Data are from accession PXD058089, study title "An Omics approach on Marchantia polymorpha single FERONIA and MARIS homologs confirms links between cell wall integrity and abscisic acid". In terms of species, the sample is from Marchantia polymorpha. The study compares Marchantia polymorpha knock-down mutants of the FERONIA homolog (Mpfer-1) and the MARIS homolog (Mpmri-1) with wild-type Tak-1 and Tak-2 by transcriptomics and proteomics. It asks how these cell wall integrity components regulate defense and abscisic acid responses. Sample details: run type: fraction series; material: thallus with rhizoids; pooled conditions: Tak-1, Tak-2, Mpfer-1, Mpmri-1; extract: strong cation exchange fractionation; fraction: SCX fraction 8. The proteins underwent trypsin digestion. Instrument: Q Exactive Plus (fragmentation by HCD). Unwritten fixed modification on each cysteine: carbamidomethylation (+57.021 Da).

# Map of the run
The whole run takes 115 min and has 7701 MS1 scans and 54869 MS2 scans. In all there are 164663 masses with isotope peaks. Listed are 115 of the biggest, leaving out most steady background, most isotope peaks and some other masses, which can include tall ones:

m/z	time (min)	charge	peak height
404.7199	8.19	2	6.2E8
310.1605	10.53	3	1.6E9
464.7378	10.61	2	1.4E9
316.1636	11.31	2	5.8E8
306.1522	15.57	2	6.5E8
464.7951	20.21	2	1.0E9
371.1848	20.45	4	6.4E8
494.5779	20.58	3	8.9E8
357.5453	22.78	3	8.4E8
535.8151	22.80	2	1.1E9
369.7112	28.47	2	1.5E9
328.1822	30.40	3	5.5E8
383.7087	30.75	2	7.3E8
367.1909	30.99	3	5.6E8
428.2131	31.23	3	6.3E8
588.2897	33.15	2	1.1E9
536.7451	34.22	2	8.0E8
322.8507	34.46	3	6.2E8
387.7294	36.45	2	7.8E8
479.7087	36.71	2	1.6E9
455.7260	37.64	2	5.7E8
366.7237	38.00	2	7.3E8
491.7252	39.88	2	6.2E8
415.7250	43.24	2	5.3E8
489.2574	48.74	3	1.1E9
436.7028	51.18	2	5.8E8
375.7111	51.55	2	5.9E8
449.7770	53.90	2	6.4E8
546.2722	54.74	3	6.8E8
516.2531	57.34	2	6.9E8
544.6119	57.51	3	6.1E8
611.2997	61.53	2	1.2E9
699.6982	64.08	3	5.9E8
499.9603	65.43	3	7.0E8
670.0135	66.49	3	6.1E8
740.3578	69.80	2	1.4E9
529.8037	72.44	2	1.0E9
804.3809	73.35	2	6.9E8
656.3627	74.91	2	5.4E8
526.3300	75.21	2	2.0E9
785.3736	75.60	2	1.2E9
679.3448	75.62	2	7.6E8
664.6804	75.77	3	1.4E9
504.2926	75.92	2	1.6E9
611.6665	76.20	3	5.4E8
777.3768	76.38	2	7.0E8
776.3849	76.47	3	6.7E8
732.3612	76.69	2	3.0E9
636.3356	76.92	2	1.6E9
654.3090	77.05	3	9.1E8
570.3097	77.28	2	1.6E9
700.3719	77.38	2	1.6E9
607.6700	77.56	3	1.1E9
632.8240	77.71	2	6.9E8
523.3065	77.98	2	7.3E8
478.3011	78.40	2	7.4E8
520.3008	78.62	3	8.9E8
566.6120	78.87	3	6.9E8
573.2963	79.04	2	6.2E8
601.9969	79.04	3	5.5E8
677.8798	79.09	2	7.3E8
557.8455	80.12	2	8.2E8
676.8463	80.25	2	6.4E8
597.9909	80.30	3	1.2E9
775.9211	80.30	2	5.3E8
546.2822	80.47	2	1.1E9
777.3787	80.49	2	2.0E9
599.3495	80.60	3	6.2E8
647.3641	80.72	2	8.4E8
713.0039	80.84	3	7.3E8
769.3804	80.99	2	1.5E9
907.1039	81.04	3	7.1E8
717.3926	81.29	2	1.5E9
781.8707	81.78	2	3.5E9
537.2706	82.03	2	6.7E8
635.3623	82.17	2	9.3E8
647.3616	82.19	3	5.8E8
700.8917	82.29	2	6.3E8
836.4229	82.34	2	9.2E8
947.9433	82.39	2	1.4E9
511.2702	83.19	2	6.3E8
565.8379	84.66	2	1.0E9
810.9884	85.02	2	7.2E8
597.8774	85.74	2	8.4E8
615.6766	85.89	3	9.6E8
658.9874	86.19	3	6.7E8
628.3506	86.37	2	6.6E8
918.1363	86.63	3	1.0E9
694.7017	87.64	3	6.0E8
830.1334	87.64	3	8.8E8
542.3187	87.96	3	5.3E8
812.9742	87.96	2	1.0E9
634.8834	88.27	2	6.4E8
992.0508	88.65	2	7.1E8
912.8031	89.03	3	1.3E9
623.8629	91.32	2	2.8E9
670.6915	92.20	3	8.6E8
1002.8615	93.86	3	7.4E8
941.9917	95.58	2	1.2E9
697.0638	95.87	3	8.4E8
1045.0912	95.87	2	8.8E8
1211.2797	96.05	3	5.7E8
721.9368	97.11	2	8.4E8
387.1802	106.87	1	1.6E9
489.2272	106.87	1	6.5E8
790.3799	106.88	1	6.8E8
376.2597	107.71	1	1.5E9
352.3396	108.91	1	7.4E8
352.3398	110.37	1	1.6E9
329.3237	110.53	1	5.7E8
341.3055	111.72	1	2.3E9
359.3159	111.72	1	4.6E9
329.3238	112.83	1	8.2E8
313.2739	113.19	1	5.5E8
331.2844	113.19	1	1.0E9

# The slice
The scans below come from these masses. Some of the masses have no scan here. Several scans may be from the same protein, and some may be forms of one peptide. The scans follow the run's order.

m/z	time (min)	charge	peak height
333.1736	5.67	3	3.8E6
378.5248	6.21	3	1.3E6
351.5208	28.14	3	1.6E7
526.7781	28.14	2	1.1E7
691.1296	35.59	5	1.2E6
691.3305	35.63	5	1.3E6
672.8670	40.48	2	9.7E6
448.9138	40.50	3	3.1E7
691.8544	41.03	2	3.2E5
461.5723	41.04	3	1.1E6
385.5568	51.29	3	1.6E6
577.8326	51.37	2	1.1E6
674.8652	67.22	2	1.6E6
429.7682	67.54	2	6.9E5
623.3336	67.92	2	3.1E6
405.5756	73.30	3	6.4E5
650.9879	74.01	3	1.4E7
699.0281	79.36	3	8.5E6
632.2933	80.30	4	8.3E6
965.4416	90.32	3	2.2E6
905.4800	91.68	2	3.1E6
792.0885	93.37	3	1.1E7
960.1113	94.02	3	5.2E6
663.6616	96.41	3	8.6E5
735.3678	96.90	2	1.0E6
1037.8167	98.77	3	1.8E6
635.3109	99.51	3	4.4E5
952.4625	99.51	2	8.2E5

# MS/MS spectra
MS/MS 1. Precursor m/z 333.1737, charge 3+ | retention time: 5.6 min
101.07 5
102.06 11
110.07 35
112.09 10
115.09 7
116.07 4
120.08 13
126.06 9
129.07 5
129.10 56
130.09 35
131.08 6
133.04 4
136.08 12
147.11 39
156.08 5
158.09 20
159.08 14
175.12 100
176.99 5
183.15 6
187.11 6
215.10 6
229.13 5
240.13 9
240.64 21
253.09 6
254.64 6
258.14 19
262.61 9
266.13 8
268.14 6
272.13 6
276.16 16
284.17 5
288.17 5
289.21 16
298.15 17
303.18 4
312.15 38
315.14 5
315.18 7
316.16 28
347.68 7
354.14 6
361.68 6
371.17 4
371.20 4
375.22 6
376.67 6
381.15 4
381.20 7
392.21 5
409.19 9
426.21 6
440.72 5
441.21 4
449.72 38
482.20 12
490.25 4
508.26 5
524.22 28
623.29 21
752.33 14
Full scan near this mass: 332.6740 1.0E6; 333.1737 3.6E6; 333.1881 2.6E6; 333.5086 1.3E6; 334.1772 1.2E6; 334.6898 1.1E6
Match: VDRHDVEK - 99%
From: Glycosyltransferase (Mp_6g15870, A0AAF6BSI2)
Peak labels: {"y1": 147.11, "y2": 276.16, "y3": 375.22, "y4": 490.25, "y6 2+": 392.21, "y7 2+": 449.72, "b2": 215.10, "b3": 371.20, "b4": 508.26, "b4 2+": 254.64, "b5": 623.29, "b5 2+": 312.15, "b6 2+": 361.68, "y1-H2O": 129.10, "y1-NH3": 130.09, "y2-H2O": 258.14, "y7-H2O 2+": 440.72, "y7-NH3 2+": 441.21, "a2": 187.11, "DRH internal": 409.19, "DRHD internal": 524.22, "immonium E": 102.06, "immonium H": 110.07, "immonium R-NH3": 112.09}

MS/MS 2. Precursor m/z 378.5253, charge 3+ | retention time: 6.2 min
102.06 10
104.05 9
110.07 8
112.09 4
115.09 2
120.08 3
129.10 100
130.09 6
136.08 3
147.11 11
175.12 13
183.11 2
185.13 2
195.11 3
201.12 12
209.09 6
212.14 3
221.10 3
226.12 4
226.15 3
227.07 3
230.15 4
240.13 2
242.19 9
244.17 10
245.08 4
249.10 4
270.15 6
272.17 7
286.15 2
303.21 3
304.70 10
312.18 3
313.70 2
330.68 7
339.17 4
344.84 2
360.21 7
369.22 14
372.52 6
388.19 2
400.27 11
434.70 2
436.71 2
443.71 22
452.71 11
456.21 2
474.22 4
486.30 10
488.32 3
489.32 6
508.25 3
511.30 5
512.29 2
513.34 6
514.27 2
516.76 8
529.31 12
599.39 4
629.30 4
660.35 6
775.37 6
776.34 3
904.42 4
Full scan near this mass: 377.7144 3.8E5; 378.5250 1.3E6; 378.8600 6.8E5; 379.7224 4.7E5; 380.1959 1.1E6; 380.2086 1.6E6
Match: TKEDMERPK - 99%
From: Glycosyltransferase (Mp_6g15870, A0AAF6BSI2)
Peak labels: {"y1": 147.11, "y2": 244.17, "y3": 400.27, "y4": 529.31, "y5": 660.35, "y5 2+": 330.68, "y6": 775.37, "y6 2+": 388.19, "y7": 904.42, "y7 2+": 452.71, "y8 2+": 516.76, "y8 3+": 344.84, "b2": 230.15, "b4": 474.22, "y1-H2O": 129.10, "y1-NH3": 130.09, "y2-H2O": 226.15, "y4-H2O": 511.30, "y4-NH3": 512.29, "y7-H2O 2+": 443.71, "y8-NH3 2+": 508.25, "b2-H2O": 212.14, "b4-H2O": 456.21, "precursor-H2O 3+": 372.52, "immonium E": 102.06, "immonium M": 104.05, "immonium R-NH3": 112.09}

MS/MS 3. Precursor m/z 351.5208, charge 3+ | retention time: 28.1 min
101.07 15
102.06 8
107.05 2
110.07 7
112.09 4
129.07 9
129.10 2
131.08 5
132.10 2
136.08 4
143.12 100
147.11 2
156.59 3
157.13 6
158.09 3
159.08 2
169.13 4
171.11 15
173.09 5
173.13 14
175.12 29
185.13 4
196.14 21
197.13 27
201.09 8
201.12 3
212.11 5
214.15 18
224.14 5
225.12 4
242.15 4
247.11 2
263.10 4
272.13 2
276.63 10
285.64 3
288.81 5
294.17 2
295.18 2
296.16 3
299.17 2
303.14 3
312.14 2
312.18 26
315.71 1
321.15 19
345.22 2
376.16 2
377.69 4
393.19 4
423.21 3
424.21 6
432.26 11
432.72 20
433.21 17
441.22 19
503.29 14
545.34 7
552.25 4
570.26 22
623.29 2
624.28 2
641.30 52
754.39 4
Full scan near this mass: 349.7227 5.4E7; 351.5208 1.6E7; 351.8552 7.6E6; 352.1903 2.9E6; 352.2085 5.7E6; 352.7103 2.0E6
Match: GLQIAEEHR - 99%
From: Glycosyltransferase (Mp_6g15870, A0AAF6BSI2)
Peak labels: {"y1": 175.12, "y2": 312.18, "y2 2+": 156.59, "y3": 441.22, "y4": 570.26, "y4 2+": 285.64, "y5": 641.30, "y5 2+": 321.15, "y6": 754.39, "y6 2+": 377.69, "b2": 171.11, "b3": 299.17, "y1-NH3": 158.09, "y2-H2O": 294.17, "y3-H2O": 423.21, "y3-H2O 2+": 212.11, "y4-H2O": 552.25, "y4-H2O 2+": 276.63, "y5-H2O": 623.29, "y5-NH3": 624.28, "y7-H2O 2+": 432.72, "y7-NH3 2+": 433.21, "a2": 143.12, "IA-CO internal": 157.13, "AE-CO internal": 173.09, "IA internal": 185.13, "AE internal": 201.09, "LQ-CO internal": 214.15, "LQ internal": 242.15, "immonium Q": 101.07, "immonium E": 102.06, "immonium H": 110.07, "immonium R-NH3": 112.09}

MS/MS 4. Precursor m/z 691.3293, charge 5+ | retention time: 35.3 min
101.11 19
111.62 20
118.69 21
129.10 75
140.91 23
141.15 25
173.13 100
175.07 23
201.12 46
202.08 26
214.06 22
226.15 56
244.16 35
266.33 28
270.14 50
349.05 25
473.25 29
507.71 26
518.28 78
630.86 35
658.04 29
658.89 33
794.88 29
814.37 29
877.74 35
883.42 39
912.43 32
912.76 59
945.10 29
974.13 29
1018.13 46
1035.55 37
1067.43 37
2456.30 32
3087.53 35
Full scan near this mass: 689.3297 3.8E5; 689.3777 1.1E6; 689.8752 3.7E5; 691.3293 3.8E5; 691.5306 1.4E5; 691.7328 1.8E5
Match: LSSIDSNSSETNTHSDDSSLNPKPPTSHSGKPK picked at isotope +1 - 45% / LSSIDSN(deam)SSETNTHSDDSSLNPKPPTSHSGKPK - 5% / LSSIDSNSSETN(deam)THSDDSSLNPKPPTSHSGKPK - 5%
From: Arf-GAP domain-containing protein (AXG93_868s1060, A0A176VJY6), if the peptide is right
Peak labels under the best match: {"y2": 244.16, "y10": 1035.55, "y10 2+": 518.28, "y12 2+": 630.86, "y25 3+": 883.42, "y26 3+": 912.43, "b2": 201.12, "y1-H2O": 129.10, "y2-H2O": 226.15, "b3-H2O": 270.14, "a2": 173.13, "immonium K": 101.11}

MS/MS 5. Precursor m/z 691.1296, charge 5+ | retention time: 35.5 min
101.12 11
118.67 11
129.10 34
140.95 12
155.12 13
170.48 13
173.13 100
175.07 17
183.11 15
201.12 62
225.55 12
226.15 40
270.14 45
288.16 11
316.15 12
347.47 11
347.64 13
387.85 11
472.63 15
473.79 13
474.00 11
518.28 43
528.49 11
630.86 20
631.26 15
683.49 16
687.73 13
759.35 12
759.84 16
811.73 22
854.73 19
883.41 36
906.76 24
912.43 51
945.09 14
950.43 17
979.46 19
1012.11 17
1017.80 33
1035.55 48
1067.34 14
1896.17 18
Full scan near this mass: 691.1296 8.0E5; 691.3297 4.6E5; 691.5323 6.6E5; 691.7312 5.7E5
Match: LSSIDSNSSETNTHSDDSSLNPKPPTSHSGKPK - 90%
From: Arf-GAP domain-containing protein (AXG93_868s1060, A0A176VJY6)
Peak labels: {"y10": 1035.55, "y10 2+": 518.28, "y12 2+": 630.86, "y25 3+": 883.41, "y26 3+": 912.43, "y27 3+": 950.43, "y29 3+": 1017.80, "b2": 201.12, "b3": 288.16, "b28 3+": 979.46, "y1-H2O": 129.10, "y2-H2O": 226.15, "b2-H2O": 183.11, "b3-H2O": 270.14, "a2": 173.13, "precursor-NH3 5+": 687.73, "SS internal": 175.07, "SID internal": 316.15}

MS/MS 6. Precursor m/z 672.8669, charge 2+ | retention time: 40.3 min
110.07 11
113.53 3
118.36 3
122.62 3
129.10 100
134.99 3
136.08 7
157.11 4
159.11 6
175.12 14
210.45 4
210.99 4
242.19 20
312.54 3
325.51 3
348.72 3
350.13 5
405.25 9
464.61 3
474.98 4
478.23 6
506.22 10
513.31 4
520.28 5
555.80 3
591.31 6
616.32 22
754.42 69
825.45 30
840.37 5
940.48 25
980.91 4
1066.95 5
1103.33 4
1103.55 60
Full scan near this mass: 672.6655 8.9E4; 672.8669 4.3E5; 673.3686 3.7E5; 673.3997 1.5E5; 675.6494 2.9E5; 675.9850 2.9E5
Match: IKYDAPGSPAVAR - 99%
From: Extradiol ring-cleavage dioxygenase class III enzyme subunit B domain-containing protein (AXG93_4273s1240, A0A176VEQ1)
Peak labels: {"y1": 175.12, "y5": 513.31, "y8": 754.42, "y9": 825.45, "y10": 940.48, "y11": 1103.55, "y12 2+": 616.32, "b2": 242.19, "b3": 405.25, "b4": 520.28, "b5": 591.31, "y1-H2O": 157.11, "YDA internal": 350.13, "KYDA internal": 478.23, "immonium Y": 136.08}

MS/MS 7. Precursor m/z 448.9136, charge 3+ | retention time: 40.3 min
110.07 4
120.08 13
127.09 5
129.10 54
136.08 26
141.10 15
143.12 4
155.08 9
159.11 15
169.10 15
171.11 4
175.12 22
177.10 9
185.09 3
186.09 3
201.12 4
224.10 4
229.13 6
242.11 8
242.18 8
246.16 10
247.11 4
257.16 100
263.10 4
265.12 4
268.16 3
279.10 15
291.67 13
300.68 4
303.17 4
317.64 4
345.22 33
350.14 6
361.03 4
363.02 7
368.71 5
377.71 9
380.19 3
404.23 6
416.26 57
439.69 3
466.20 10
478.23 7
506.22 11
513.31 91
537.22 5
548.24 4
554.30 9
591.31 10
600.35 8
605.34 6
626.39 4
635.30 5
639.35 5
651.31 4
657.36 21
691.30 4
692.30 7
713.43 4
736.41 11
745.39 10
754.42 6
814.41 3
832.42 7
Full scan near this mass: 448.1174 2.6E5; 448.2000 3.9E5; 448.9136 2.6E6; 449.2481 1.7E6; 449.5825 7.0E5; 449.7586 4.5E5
Same neutral mass as scan 6, at another charge and at about the same time. Recurring here: that scan's b2, b5, y1, y5 and y8.
Match: IKYDAPGSPAVAR - 98%
From: Extradiol ring-cleavage dioxygenase class III enzyme subunit B domain-containing protein (AXG93_4273s1240, A0A176VEQ1)
Peak labels: {"y1": 175.12, "y2": 246.16, "y3": 345.22, "y4": 416.26, "y5": 513.31, "y5 2+": 257.16, "y6": 600.35, "y6 2+": 300.68, "y7": 657.36, "y8": 754.42, "y8 2+": 377.71, "b2": 242.18, "b5": 591.31, "b7": 745.39, "b8": 832.42, "y2-NH3": 229.13, "y6-H2O 2+": 291.67, "y7-H2O": 639.35, "y8-H2O": 736.41, "y8-H2O 2+": 368.71, "y9-H2O 2+": 404.23, "b8-H2O": 814.41, "PG-CO internal": 127.09, "AP-CO internal": 141.10, "AV-CO internal": 143.12, "PG internal": 155.08, "AP internal": 169.10, "AV internal": 171.11, "SP internal": 185.09, "PGS-H2O internal": 224.10, "PGS internal": 242.11, "PAV internal": 268.16, "YD internal": 279.10, "YDA internal": 350.14, "KYDA internal": 478.23, "immonium Y": 136.08}

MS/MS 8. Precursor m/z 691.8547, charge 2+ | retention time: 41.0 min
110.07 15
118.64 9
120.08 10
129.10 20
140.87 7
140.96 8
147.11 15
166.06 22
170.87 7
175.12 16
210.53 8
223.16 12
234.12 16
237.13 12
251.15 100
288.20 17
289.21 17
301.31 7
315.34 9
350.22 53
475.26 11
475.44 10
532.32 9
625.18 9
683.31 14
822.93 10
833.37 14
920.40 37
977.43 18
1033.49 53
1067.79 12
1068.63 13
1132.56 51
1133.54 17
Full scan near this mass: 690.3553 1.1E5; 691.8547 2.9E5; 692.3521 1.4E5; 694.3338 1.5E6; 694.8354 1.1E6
Match: LHVLSAGDDNSVR - 99%
From: U3 small nucleolar RNA-associated protein 15 C-terminal domain-containing protein (AXG93_948s1160, A0A176VHU1)
Peak labels: {"y1": 175.12, "y4": 475.26, "y8": 833.37, "y9": 920.40, "y10": 1033.49, "y11": 1132.56, "b2": 251.15, "b3": 350.22, "b5-H2O": 532.32, "a2": 223.16, "HV internal": 237.13, "immonium H": 110.07}

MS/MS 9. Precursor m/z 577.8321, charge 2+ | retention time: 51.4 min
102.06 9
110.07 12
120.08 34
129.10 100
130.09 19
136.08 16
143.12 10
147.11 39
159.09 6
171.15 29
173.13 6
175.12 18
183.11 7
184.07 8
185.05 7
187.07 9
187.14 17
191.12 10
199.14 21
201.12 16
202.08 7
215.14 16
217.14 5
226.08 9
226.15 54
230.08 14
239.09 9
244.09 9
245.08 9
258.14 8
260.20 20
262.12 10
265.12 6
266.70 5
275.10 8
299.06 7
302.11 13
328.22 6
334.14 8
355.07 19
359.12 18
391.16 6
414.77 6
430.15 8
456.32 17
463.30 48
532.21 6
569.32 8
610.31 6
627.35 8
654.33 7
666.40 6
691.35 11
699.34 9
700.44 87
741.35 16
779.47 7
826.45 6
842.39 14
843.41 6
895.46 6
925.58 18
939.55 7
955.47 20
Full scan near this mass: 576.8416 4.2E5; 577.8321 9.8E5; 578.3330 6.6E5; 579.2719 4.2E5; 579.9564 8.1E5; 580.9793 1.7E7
Match: NDPKPFPVLK - 99%
From: Bifunctional dihydrofolate reductase-thymidylate synthase (AXG93_1502s1140, A0A176WDM7)
Peak labels: {"y1": 147.11, "y2": 260.20, "y4": 456.32, "y6": 700.44, "y7 2+": 414.77, "y8": 925.58, "y8 2+": 463.30, "b2": 230.08, "b6": 699.34, "b8": 895.46, "y1-H2O": 129.10, "y1-NH3": 130.09, "a2": 202.08, "precursor-NH3 2+": 569.32, "PKPFPV internal": 666.40, "immonium F": 120.08}

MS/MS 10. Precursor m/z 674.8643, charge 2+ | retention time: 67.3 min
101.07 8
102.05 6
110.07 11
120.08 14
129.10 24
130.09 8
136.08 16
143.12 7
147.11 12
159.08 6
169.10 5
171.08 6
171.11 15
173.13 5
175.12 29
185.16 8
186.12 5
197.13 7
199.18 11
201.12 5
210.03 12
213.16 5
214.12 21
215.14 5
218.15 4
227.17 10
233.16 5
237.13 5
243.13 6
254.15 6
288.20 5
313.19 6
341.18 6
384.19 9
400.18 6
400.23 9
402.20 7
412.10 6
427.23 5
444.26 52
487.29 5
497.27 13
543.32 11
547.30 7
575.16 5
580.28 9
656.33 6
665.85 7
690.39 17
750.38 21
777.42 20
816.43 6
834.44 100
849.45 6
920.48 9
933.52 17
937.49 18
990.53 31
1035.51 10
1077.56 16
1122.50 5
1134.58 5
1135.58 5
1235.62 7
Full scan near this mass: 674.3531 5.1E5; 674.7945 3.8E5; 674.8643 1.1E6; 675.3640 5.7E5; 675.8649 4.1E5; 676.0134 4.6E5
Match: IGTSGVGSFVPATR - 99%
From: Protein LTV1 homolog (AXG93_1865s1110, A0A176WH87)
Peak labels: {"y1": 175.12, "y4": 444.26, "y5": 543.32, "y6": 690.39, "y7": 777.42, "y8": 834.44, "y9": 933.52, "y10": 990.53, "y11": 1077.56, "b2": 171.11, "y4-NH3": 427.23, "y8-H2O": 816.43, "b3-H2O": 254.15, "b4-H2O": 341.18, "b6-H2O": 497.27, "a2": 143.12, "precursor-H2O 2+": 665.85, "GT internal": 159.08, "PA internal": 169.10, "VP internal": 197.13, "GVG internal": 214.12, "immonium F": 120.08}

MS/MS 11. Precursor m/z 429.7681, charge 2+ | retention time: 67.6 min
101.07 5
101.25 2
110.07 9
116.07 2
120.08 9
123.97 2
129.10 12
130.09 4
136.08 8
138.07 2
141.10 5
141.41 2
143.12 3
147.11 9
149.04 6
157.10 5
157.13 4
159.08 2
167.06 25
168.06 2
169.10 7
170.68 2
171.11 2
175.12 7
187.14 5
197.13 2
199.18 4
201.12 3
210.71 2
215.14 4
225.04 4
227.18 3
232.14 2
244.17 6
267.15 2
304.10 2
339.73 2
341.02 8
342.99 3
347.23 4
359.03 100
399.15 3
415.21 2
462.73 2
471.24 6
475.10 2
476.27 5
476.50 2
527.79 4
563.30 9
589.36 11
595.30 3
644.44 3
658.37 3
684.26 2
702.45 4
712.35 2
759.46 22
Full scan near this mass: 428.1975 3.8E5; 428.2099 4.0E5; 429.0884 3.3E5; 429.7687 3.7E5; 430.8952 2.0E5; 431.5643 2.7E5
Match: VGILESLK - 85% / VGLLESLK - 10%
From: Uncharacterized protein (MARPO_0072s0102, A0A2R6WND4)
Peak labels under the best match: {"y1": 147.11, "y3": 347.23, "y4": 476.27, "y5": 589.36, "y7": 759.46, "b2": 157.10, "y1-NH3": 130.09, "a2": 129.10}

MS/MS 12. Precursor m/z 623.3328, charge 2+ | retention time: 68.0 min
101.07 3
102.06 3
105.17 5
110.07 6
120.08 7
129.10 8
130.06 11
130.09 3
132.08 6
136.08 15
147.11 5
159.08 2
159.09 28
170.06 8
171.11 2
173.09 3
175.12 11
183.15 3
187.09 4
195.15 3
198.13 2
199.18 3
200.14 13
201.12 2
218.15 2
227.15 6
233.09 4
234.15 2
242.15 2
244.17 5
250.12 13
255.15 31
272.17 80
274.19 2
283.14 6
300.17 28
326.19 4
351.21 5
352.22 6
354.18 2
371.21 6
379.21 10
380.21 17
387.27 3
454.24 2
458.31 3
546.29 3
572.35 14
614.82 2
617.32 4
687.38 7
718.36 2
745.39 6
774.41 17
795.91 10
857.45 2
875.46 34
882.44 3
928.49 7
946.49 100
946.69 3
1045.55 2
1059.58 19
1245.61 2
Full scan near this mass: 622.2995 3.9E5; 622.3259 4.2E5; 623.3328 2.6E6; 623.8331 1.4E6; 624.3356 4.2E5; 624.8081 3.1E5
Match: WLATSDNALVR - 99%
From: Arf-GAP domain-containing protein (AXG93_868s1060, A0A176VJY6)
Peak labels: {"y1": 175.12, "y2": 274.19, "y3": 387.27, "y4": 458.31, "y5": 572.35, "y6": 687.38, "y7": 774.41, "y8": 875.46, "y9": 946.49, "y10": 1059.58, "b2": 300.17, "b3": 371.21, "y8-H2O": 857.45, "y9-H2O": 928.49, "b4-H2O": 454.24, "a2": 272.17, "precursor-NH3 2+": 614.82, "AT internal": 173.09, "immonium W": 159.09}

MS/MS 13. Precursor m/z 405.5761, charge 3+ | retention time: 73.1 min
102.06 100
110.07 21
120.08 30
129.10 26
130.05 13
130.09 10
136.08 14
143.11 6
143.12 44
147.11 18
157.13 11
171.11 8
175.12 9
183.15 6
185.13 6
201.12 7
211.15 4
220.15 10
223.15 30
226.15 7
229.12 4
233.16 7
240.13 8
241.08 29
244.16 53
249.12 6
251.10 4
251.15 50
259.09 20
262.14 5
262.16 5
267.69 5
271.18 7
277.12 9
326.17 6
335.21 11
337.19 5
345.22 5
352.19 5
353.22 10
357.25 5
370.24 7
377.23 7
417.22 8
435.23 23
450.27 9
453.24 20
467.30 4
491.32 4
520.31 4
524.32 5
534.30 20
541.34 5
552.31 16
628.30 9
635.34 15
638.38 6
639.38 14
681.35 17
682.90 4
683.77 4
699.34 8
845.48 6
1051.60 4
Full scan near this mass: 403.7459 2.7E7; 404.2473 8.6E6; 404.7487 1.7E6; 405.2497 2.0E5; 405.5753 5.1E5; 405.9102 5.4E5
Match: QKLPLDYLPK - 99%
From: Protein LTV1 homolog (AXG93_1865s1110, A0A176WH87)
Peak labels: {"y1": 147.11, "y2": 244.16, "y3": 357.25, "y4": 520.31, "y5": 635.34, "y7": 845.48, "b3": 370.24, "b4": 467.30, "y1-H2O": 129.10, "y1-NH3": 130.09, "y2-H2O": 226.15, "b2-NH3": 240.13, "b2-H2O 2+": 120.08, "b3-NH3": 353.22, "b4-NH3": 450.27, "PLD internal": 326.17, "immonium Y": 136.08}

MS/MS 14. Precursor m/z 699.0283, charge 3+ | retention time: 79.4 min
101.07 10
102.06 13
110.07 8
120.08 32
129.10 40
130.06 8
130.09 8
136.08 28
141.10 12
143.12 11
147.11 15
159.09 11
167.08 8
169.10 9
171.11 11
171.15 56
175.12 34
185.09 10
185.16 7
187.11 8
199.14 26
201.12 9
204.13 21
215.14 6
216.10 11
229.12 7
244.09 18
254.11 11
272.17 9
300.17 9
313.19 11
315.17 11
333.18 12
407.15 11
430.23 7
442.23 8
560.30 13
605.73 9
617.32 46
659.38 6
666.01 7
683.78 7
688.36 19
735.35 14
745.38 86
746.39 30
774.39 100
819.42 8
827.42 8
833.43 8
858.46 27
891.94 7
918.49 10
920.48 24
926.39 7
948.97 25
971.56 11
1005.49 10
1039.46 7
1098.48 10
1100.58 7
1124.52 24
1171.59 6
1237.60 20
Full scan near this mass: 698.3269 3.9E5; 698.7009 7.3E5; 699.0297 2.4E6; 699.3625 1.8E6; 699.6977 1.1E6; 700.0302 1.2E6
Match: VVNEYFDKELLGAGGGIEGK - 99%
From: Glycosyltransferase (Mp_6g15870, A0AAF6BSI2)
Peak labels: {"y1": 147.11, "y2": 204.13, "y3": 333.18, "y6": 560.30, "y7": 617.32, "y8": 688.36, "y9": 745.38, "y10": 858.46, "y11": 971.56, "y12": 1100.58, "y16 2+": 827.42, "y17 2+": 891.94, "y18 2+": 948.97, "y19 3+": 666.01, "b2": 199.14, "b3": 313.19, "b4": 442.23, "b9": 1124.52, "b10": 1237.60, "y1-H2O": 129.10, "y1-NH3": 130.09, "y2-NH3": 187.11, "y3-H2O": 315.17, "a2": 171.15, "LG-CO internal": 143.12, "LG internal": 171.11, "NE-CO internal": 216.10, "NE internal": 244.09, "NEY internal": 407.15, "immonium E": 102.06, "immonium F": 120.08, "immonium Y": 136.08}

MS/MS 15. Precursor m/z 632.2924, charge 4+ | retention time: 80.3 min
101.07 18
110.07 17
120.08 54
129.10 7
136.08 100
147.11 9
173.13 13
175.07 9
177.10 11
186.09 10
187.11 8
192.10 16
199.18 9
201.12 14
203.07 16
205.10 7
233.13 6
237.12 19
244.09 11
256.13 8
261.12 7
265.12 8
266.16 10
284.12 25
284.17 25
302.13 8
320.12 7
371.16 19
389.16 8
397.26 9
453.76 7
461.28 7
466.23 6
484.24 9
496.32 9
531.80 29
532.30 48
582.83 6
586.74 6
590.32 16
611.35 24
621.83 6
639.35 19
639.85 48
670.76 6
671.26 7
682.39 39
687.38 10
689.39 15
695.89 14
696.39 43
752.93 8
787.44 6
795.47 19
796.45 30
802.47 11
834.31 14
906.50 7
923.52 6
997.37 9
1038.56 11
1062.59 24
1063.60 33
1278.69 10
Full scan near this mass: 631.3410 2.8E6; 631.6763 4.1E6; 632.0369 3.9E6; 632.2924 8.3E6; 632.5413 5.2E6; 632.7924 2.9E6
Match: YTDMHADYTGQGFDQLADVIHK picked at isotope +1 - 99%
From: Bifunctional dihydrofolate reductase-thymidylate synthase (AXG93_1502s1140, A0A176WDM7)
Peak labels: {"y1": 147.11, "y2": 284.17, "y3": 397.26, "y4": 496.32, "y5": 611.35, "y6": 682.39, "y7": 795.47, "y8": 923.52, "y9": 1038.56, "y11 2+": 621.83, "b2": 265.12, "b7": 834.31, "b8": 997.37, "b12 2+": 670.76, "y1-H2O": 129.10, "y2-H2O": 266.16, "y8-NH3": 906.50, "y8-NH3 2+": 453.76, "a2": 237.12, "GFD internal": 320.12, "immonium Q": 101.07, "immonium H": 110.07, "immonium F": 120.08, "immonium Y": 136.08}

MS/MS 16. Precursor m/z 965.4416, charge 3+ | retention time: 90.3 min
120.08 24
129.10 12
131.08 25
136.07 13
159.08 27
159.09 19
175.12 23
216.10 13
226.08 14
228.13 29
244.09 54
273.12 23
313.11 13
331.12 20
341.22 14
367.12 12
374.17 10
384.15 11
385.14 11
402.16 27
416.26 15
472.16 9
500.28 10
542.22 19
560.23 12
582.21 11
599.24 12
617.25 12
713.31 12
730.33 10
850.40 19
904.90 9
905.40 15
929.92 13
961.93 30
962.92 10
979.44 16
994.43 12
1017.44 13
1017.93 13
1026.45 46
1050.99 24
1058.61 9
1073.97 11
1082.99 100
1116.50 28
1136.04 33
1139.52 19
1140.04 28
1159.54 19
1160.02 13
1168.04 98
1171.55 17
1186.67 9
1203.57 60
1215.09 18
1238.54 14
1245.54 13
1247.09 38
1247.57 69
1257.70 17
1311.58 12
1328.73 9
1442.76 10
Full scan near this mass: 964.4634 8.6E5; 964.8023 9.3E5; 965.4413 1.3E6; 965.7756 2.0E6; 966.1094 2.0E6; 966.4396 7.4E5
Match: SANESAGILENSFSELEHESM(ox)AELQR - 99%
From: a variant or close relative of Glycosyltransferase (Mp_6g15870, A0AAF6BSI2)
Peak labels: {"y1": 175.12, "y3": 416.26, "y7": 850.40, "y8": 979.44, "y9": 1116.50, "y10": 1245.54, "y15 2+": 904.90, "y16 2+": 961.93, "y17 2+": 1026.45, "y18 2+": 1082.99, "y19 2+": 1139.52, "y20 2+": 1168.04, "y21 2+": 1203.57, "y22 2+": 1247.09, "y23 2+": 1311.58, "b2": 159.08, "b3": 273.12, "b4": 402.16, "b6": 560.23, "b7": 617.25, "b8": 730.33, "y16-CH4SO 2+": 929.92, "y17-H2O 2+": 1017.44, "y17-NH3 2+": 1017.93, "y18-CH4SO 2+": 1050.99, "y18-H2O 2+": 1073.97, "y20-CH4SO 2+": 1136.04, "y20-NH3 2+": 1159.54, "y22-NH3 2+": 1238.54, "b4-H2O": 384.15, "b4-NH3": 385.14, "b5-NH3": 472.16, "b6-H2O": 542.22, "b7-H2O": 599.24, "b8-NH3": 713.31, "a2": 131.08, "a4": 374.17, "SAG internal": 216.10, "NE-H2O internal": 226.08, "NE internal": 244.09, "NES-H2O internal": 313.11, "NES internal": 331.12, "immonium F": 120.08, "y15 2+ 13C": 905.40}

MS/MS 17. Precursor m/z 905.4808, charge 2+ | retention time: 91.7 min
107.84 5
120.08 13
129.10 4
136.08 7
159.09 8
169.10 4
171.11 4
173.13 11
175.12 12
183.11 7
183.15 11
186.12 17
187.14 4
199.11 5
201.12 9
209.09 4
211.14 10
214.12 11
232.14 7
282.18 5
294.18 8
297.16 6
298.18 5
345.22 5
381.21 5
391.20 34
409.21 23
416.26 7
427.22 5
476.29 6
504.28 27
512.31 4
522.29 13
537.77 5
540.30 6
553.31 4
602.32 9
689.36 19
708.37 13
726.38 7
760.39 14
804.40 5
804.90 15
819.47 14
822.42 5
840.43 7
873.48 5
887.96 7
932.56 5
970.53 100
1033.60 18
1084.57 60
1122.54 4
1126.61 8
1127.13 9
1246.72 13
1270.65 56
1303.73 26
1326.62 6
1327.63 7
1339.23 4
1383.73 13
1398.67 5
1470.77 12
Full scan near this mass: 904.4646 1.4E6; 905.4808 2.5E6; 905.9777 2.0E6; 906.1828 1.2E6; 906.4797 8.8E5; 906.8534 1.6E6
Match: EPLSLWNPLASGEALGR - 99%
From: a variant or close relative of Glycosyltransferase (Mp_6g15870, A0AAF6BSI2)
Peak labels: {"y1": 175.12, "y2": 232.14, "y3": 345.22, "y4": 416.26, "y6": 602.32, "y7": 689.36, "y8": 760.39, "y9": 873.48, "y10": 970.53, "y11": 1084.57, "y12": 1270.65, "y13": 1383.73, "y14": 1470.77, "b4": 427.22, "b5": 540.30, "b6": 726.38, "b7": 840.43, "b2-H2O": 209.09, "b4-H2O": 409.21, "b5-H2O": 522.29, "b6-H2O": 708.37, "b7-H2O": 822.42, "a2": 199.11, "LG internal": 171.11, "LS-CO internal": 173.13, "LS-H2O internal": 183.11, "PL-CO internal": 183.15, "LS internal": 201.12, "PL internal": 211.14, "PLA internal": 282.18, "PLS internal": 298.18, "immonium W": 159.09}

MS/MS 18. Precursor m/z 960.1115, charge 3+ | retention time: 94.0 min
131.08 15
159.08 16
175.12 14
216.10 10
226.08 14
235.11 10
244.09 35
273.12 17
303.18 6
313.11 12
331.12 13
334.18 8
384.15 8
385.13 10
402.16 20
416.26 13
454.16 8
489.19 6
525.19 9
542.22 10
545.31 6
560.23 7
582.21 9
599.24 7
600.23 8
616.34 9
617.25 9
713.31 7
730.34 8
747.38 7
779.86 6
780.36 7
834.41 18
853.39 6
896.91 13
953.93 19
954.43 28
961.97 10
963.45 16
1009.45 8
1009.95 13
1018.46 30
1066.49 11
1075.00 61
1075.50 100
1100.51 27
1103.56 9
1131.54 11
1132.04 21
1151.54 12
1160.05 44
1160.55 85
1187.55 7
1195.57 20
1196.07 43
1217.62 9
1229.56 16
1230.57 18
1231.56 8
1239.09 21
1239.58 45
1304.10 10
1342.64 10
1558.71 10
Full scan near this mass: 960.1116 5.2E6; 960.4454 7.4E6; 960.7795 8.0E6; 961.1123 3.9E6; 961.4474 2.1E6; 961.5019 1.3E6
Compared with scan 16, this peptide measures about 15.99 Da lighter. Recurring here: scan 16's b2, b3, b4, b6, b7, b8, y1 and y3. Shifted by that mass, divided by the ion's charge: that scan's y7 to 834.41, y8 to 963.45, y9 to 1100.51, y10 to 1229.56, y15 2+ to 896.91.
Match: SANESAGILENSFSELEHESMAELQR - 99%
From: a variant or close relative of Glycosyltransferase (Mp_6g15870, A0AAF6BSI2)
Peak labels: {"y1": 175.12, "y2": 303.18, "y3": 416.26, "y4": 545.31, "y5": 616.34, "y6": 747.38, "y7": 834.41, "y8": 963.45, "y9": 1100.51, "y10": 1229.56, "y11": 1342.64, "y13": 1558.71, "y13 2+": 779.86, "y14 2+": 853.39, "y15 2+": 896.91, "y16 2+": 953.93, "y17 2+": 1018.46, "y18 2+": 1075.00, "y19 2+": 1131.54, "y20 2+": 1160.05, "y21 2+": 1195.57, "b2": 159.08, "b3": 273.12, "b4": 402.16, "b5": 489.19, "b6": 560.23, "b7": 617.25, "b8": 730.34, "y17-H2O 2+": 1009.45, "y17-NH3 2+": 1009.95, "y20-NH3 2+": 1151.54, "y22-NH3 2+": 1230.57, "b4-H2O": 384.15, "b4-NH3": 385.13, "b6-H2O": 542.22, "b7-H2O": 599.24, "b7-NH3": 600.23, "b8-NH3": 713.31, "a2": 131.08, "precursor-NH3 3+": 954.43, "SAG internal": 216.10, "NE-H2O internal": 226.08, "SF internal": 235.11, "NE internal": 244.09, "NES-H2O internal": 313.11, "NES internal": 331.12, "y13 2+ 13C": 780.36, "y18 2+ 13C": 1075.50, "y19 2+ 13C": 1132.04, "y20 2+ 13C": 1160.55, "y21 2+ 13C": 1196.07}

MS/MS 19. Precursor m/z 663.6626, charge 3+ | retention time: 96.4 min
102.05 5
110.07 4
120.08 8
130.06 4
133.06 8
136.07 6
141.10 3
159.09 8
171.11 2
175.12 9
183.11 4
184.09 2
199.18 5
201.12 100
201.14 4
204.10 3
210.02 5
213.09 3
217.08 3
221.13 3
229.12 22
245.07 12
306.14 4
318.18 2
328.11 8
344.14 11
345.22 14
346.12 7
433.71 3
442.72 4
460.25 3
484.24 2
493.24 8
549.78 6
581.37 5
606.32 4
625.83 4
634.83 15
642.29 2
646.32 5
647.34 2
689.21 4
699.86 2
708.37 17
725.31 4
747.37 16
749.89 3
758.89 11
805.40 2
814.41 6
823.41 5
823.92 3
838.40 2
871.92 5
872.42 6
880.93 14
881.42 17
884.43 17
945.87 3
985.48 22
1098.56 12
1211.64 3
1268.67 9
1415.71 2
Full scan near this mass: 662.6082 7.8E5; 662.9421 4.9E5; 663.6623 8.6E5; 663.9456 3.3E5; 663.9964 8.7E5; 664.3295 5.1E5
Match: DLDETFGLLTHTWDAVR - 99%
From: Glycoside hydrolase family 5 domain-containing protein (AXG93_3818s1370, A0A176VGU0)
Peak labels: {"y1": 175.12, "y3": 345.22, "y4": 460.25, "y5": 646.32, "y6": 747.37, "y7": 884.43, "y7 2+": 442.72, "y8": 985.48, "y8 2+": 493.24, "y9": 1098.56, "y9 2+": 549.78, "y10": 1211.64, "y10 2+": 606.32, "y11": 1268.67, "y11 2+": 634.83, "y12 2+": 708.37, "y13 2+": 758.89, "y14 2+": 823.41, "y15 2+": 880.93, "b2": 229.12, "b3": 344.14, "y7-H2O 2+": 433.71, "y8-H2O 2+": 484.24, "y11-H2O 2+": 625.83, "y12-NH3 2+": 699.86, "y13-H2O 2+": 749.89, "y14-H2O 2+": 814.41, "y15-H2O 2+": 871.92, "y15-NH3 2+": 872.42, "a2": 201.12, "GL internal": 171.11, "DE-CO internal": 217.08, "DE internal": 245.07, "TFG internal": 306.14, "FGL internal": 318.18, "DET-H2O internal": 328.11, "DET internal": 346.12, "immonium E": 102.05, "immonium H": 110.07, "immonium F": 120.08, "immonium W": 159.09, "y15 2+ 13C": 881.42}

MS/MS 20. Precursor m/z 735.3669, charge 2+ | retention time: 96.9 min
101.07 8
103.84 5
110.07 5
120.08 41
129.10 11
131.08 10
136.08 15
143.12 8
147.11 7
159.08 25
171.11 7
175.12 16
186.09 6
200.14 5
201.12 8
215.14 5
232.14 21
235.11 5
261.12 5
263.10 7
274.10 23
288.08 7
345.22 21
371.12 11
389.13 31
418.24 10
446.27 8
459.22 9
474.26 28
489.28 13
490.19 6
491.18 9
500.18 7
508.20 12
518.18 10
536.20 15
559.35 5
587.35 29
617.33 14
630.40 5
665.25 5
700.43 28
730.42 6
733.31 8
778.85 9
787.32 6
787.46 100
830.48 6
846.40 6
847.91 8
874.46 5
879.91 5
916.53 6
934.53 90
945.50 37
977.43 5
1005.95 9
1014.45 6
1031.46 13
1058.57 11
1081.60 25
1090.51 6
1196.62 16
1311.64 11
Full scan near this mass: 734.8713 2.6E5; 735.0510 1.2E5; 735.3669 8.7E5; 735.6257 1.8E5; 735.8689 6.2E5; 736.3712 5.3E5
Match: TGDDFFSLLELGR - 99%
From: Uncharacterized protein (MARPO_0072s0102, A0A2R6WND4)
Peak labels: {"y1": 175.12, "y2": 232.14, "y3": 345.22, "y4": 474.26, "y5": 587.35, "y6": 700.43, "y7": 787.46, "y8": 934.53, "y9": 1081.60, "y10": 1196.62, "y11": 1311.64, "b2": 159.08, "b3": 274.10, "b4": 389.13, "b5": 536.20, "y8-H2O": 916.53, "b4-H2O": 371.12, "b5-H2O": 518.18, "b6-H2O": 665.25, "a2": 131.08, "a5": 508.20, "LG-CO internal": 143.12, "LG internal": 171.11, "SL internal": 201.12, "FS internal": 235.11, "DF internal": 263.10, "GDD internal": 288.08, "immonium F": 120.08}

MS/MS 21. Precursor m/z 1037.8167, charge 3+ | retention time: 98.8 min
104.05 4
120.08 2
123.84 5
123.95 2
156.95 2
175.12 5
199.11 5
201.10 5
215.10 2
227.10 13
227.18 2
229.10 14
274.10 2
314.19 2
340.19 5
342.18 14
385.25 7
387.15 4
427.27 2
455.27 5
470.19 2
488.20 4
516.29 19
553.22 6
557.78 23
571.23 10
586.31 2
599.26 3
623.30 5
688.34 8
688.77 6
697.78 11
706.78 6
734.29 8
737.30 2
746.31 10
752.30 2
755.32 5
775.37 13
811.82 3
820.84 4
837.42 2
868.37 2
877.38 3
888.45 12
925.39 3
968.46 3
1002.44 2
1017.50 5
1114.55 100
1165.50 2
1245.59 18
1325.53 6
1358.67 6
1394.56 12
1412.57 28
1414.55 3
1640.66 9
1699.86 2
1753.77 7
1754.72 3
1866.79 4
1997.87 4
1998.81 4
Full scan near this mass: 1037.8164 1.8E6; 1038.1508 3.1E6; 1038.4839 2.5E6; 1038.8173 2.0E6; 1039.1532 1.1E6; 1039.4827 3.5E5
Match: (ac)-ATDGTTYFMSHASPMLLMPEISGDMPLR - 99%
From: Extradiol ring-cleavage dioxygenase class III enzyme subunit B domain-containing protein (AXG93_4273s1240, A0A176VEQ1)
Peak labels: {"y1": 175.12, "y3": 385.25, "y4": 516.29, "y6": 688.34, "y7": 775.37, "y8": 888.45, "y9": 1017.50, "y10": 1114.55, "y10 2+": 557.78, "y11": 1245.59, "y11 2+": 623.30, "y12": 1358.67, "y15": 1699.86, "b2": 215.10, "b4": 387.15, "b5": 488.20, "b7": 752.30, "b12": 1325.53, "b13": 1412.57, "b13 2+": 706.78, "b14 2+": 755.32, "b15": 1640.66, "b15 2+": 820.84, "b16 2+": 877.38, "b18": 1997.87, "b5-H2O": 470.19, "b6-H2O": 571.23, "b7-H2O": 734.29, "b13-H2O": 1394.56, "b13-H2O 2+": 697.78, "b14-H2O 2+": 746.31, "b15-H2O 2+": 811.82, "b16-H2O 2+": 868.37, "PE-CO internal": 199.11, "PM-CO internal": 201.10, "PE internal": 227.10, "LL internal": 227.18, "PM internal": 229.10, "TDG internal": 274.10, "PEI internal": 340.19, "PML internal": 342.18, "PMLL internal": 455.27, "PMLLM internal": 586.31, "PEISGD internal": 599.26, "immonium M": 104.05, "immonium F": 120.08}

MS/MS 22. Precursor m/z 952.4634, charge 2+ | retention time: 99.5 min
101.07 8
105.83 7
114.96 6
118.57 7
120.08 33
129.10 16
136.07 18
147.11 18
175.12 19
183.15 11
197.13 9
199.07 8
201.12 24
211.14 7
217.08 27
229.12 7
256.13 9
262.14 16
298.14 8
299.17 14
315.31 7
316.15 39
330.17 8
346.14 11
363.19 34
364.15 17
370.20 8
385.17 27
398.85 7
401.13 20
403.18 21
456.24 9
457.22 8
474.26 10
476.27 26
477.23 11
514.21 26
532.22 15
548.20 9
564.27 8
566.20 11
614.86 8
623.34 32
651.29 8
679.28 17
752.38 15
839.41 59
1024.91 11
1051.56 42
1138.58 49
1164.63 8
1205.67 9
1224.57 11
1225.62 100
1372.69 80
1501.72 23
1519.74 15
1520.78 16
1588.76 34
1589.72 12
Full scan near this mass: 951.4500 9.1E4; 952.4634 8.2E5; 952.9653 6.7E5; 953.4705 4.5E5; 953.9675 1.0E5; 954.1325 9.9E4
Match: SDISEFSSVLSEFLTDK - 99%
From: Protein LTV1 homolog (AXG93_1865s1110, A0A176WH87)
Peak labels: {"y1": 147.11, "y2": 262.14, "y3": 363.19, "y4": 476.27, "y5": 623.34, "y6": 752.38, "y7": 839.41, "y9": 1051.56, "y10": 1138.58, "y11": 1225.62, "y12": 1372.69, "y13": 1501.72, "y14": 1588.76, "b3": 316.15, "b4": 403.18, "b5": 532.22, "b6": 679.28, "y1-H2O": 129.10, "b3-H2O": 298.14, "b4-H2O": 385.17, "b5-H2O": 514.21, "a6": 651.29, "SE-H2O internal": 199.07, "IS internal": 201.12, "SE internal": 217.08, "DI internal": 229.12, "ISE internal": 330.17, "SEF-H2O internal": 346.14, "SEF internal": 364.15, "immonium F": 120.08}

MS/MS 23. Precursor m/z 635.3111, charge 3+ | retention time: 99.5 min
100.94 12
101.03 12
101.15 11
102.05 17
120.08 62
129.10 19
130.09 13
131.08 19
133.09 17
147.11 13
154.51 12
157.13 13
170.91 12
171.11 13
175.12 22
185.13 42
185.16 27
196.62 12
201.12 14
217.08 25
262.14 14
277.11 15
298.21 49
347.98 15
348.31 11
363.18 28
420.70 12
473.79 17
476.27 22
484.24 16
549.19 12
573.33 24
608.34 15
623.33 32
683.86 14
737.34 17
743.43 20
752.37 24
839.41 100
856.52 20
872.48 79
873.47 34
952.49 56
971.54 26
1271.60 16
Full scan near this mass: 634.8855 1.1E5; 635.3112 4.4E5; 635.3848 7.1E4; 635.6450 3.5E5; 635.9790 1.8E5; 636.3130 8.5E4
The same neutral mass as scan 22, at another charge and at about the same time. Shared peaks include that scan's y1, y2, y3, y4, y5, y6 and y7.
Match: SDISEFSSVLSEFLTDK - 98%
From: Protein LTV1 homolog (AXG93_1865s1110, A0A176WH87)
Peak labels: {"y1": 147.11, "y2": 262.14, "y3": 363.18, "y4": 476.27, "y5": 623.33, "y6": 752.37, "y7": 839.41, "y8": 952.49, "y1-H2O": 129.10, "y1-NH3": 130.09, "immonium E": 102.05, "immonium F": 120.08}

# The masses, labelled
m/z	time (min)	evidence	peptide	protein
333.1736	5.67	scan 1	VDRHDVEK	Glycosyltransferase (A0AAF6BSI2)
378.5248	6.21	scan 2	TKEDMERPK	Glycosyltransferase (A0AAF6BSI2)
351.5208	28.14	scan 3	GLQIAEEHR	Glycosyltransferase (A0AAF6BSI2)
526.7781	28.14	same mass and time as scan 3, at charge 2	GLQIAEEHR	Glycosyltransferase (A0AAF6BSI2)
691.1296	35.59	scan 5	LSSIDSNSSETNTHSDDSSLNPKPPTSHSGKPK	Arf-GAP domain-containing protein (A0A176VJY6)
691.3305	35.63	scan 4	LSSIDSNSSETNTHSDDSSLNPKPPTSHSGKPK picked at isotope +1 (only a guess)	Arf-GAP domain-containing protein (A0A176VJY6), if the peptide is right
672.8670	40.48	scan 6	IKYDAPGSPAVAR	Extradiol ring-cleavage dioxygenase class III enzyme subunit B domain-containing protein (A0A176VEQ1)
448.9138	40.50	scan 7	IKYDAPGSPAVAR	Extradiol ring-cleavage dioxygenase class III enzyme subunit B domain-containing protein (A0A176VEQ1)
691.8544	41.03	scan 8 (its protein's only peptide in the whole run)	LHVLSAGDDNSVR	U3 small nucleolar RNA-associated protein 15 C-terminal domain-containing protein (A0A176VHU1) (rests on one peptide)
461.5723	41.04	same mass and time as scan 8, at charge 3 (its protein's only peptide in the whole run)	LHVLSAGDDNSVR	U3 small nucleolar RNA-associated protein 15 C-terminal domain-containing protein (A0A176VHU1) (rests on one peptide)
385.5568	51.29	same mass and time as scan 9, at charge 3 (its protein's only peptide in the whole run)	NDPKPFPVLK	Bifunctional dihydrofolate reductase-thymidylate synthase (A0A176WDM7) (rests on one peptide)
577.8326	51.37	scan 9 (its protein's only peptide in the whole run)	NDPKPFPVLK	Bifunctional dihydrofolate reductase-thymidylate synthase (A0A176WDM7) (rests on one peptide)
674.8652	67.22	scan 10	IGTSGVGSFVPATR	Protein LTV1 homolog (A0A176WH87)
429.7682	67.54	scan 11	VGILESLK	Uncharacterized protein (A0A2R6WND4)
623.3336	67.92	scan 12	WLATSDNALVR	Arf-GAP domain-containing protein (A0A176VJY6)
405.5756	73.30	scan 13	QKLPLDYLPK	Protein LTV1 homolog (A0A176WH87)
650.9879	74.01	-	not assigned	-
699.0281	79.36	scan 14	VVNEYFDKELLGAGGGIEGK	Glycosyltransferase (A0AAF6BSI2)
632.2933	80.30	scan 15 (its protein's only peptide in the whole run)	YTDMHADYTGQGFDQLADVIHK picked at isotope +1	Bifunctional dihydrofolate reductase-thymidylate synthase (A0A176WDM7) (rests on one peptide)
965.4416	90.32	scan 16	SANESAGILENSFSELEHESM(ox)AELQR	a variant or close relative of Glycosyltransferase (A0AAF6BSI2)
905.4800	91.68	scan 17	EPLSLWNPLASGEALGR	a variant or close relative of Glycosyltransferase (A0AAF6BSI2)
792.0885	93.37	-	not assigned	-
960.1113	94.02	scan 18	SANESAGILENSFSELEHESMAELQR	a variant or close relative of Glycosyltransferase (A0AAF6BSI2)
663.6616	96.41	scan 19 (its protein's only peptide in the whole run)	DLDETFGLLTHTWDAVR	Glycoside hydrolase family 5 domain-containing protein (A0A176VGU0) (rests on one peptide)
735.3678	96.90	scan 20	TGDDFFSLLELGR	Uncharacterized protein (A0A2R6WND4)
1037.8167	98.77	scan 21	(ac)-ATDGTTYFMSHASPMLLMPEISGDMPLR	Extradiol ring-cleavage dioxygenase class III enzyme subunit B domain-containing protein (A0A176VEQ1)
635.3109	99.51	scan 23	SDISEFSSVLSEFLTDK	Protein LTV1 homolog (A0A176WH87)
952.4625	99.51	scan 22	SDISEFSSVLSEFLTDK	Protein LTV1 homolog (A0A176WH87)

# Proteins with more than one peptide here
- Scans 1, 2, 3, 14, 16, 17 and 18: 6 peptides of Glycosyltransferase (Mp_6g15870, A0AAF6BSI2) or of its close relatives.
- Scans 5 and 12: 2 peptides of Arf-GAP domain-containing protein (AXG93_868s1060, A0A176VJY6). These scans cover residues 147-179 and 320-330 of its 368 residues. Scan 4 may belong here too.
- Scans 6, 7 and 21: 2 peptides of Extradiol ring-cleavage dioxygenase class III enzyme subunit B domain-containing protein (AXG93_4273s1240, A0A176VEQ1). These scans cover residues 2-29 and 81-93 of its 271 residues.
- Scans 9 and 15: 2 peptides of Bifunctional dihydrofolate reductase-thymidylate synthase (AXG93_1502s1140, A0A176WDM7). These scans cover residues 372-393 and 497-506 of its 539 residues.
- Scans 10, 13, 22 and 23: 3 peptides of Protein LTV1 homolog (AXG93_1865s1110, A0A176WH87). These scans cover residues 148-161, 339-355 and 482-491 of its 576 residues.
- Scans 11 and 20: 2 peptides of Uncharacterized protein (MARPO_0072s0102, A0A2R6WND4). These scans cover residues 711-723 and 951-958 of its 1164 residues.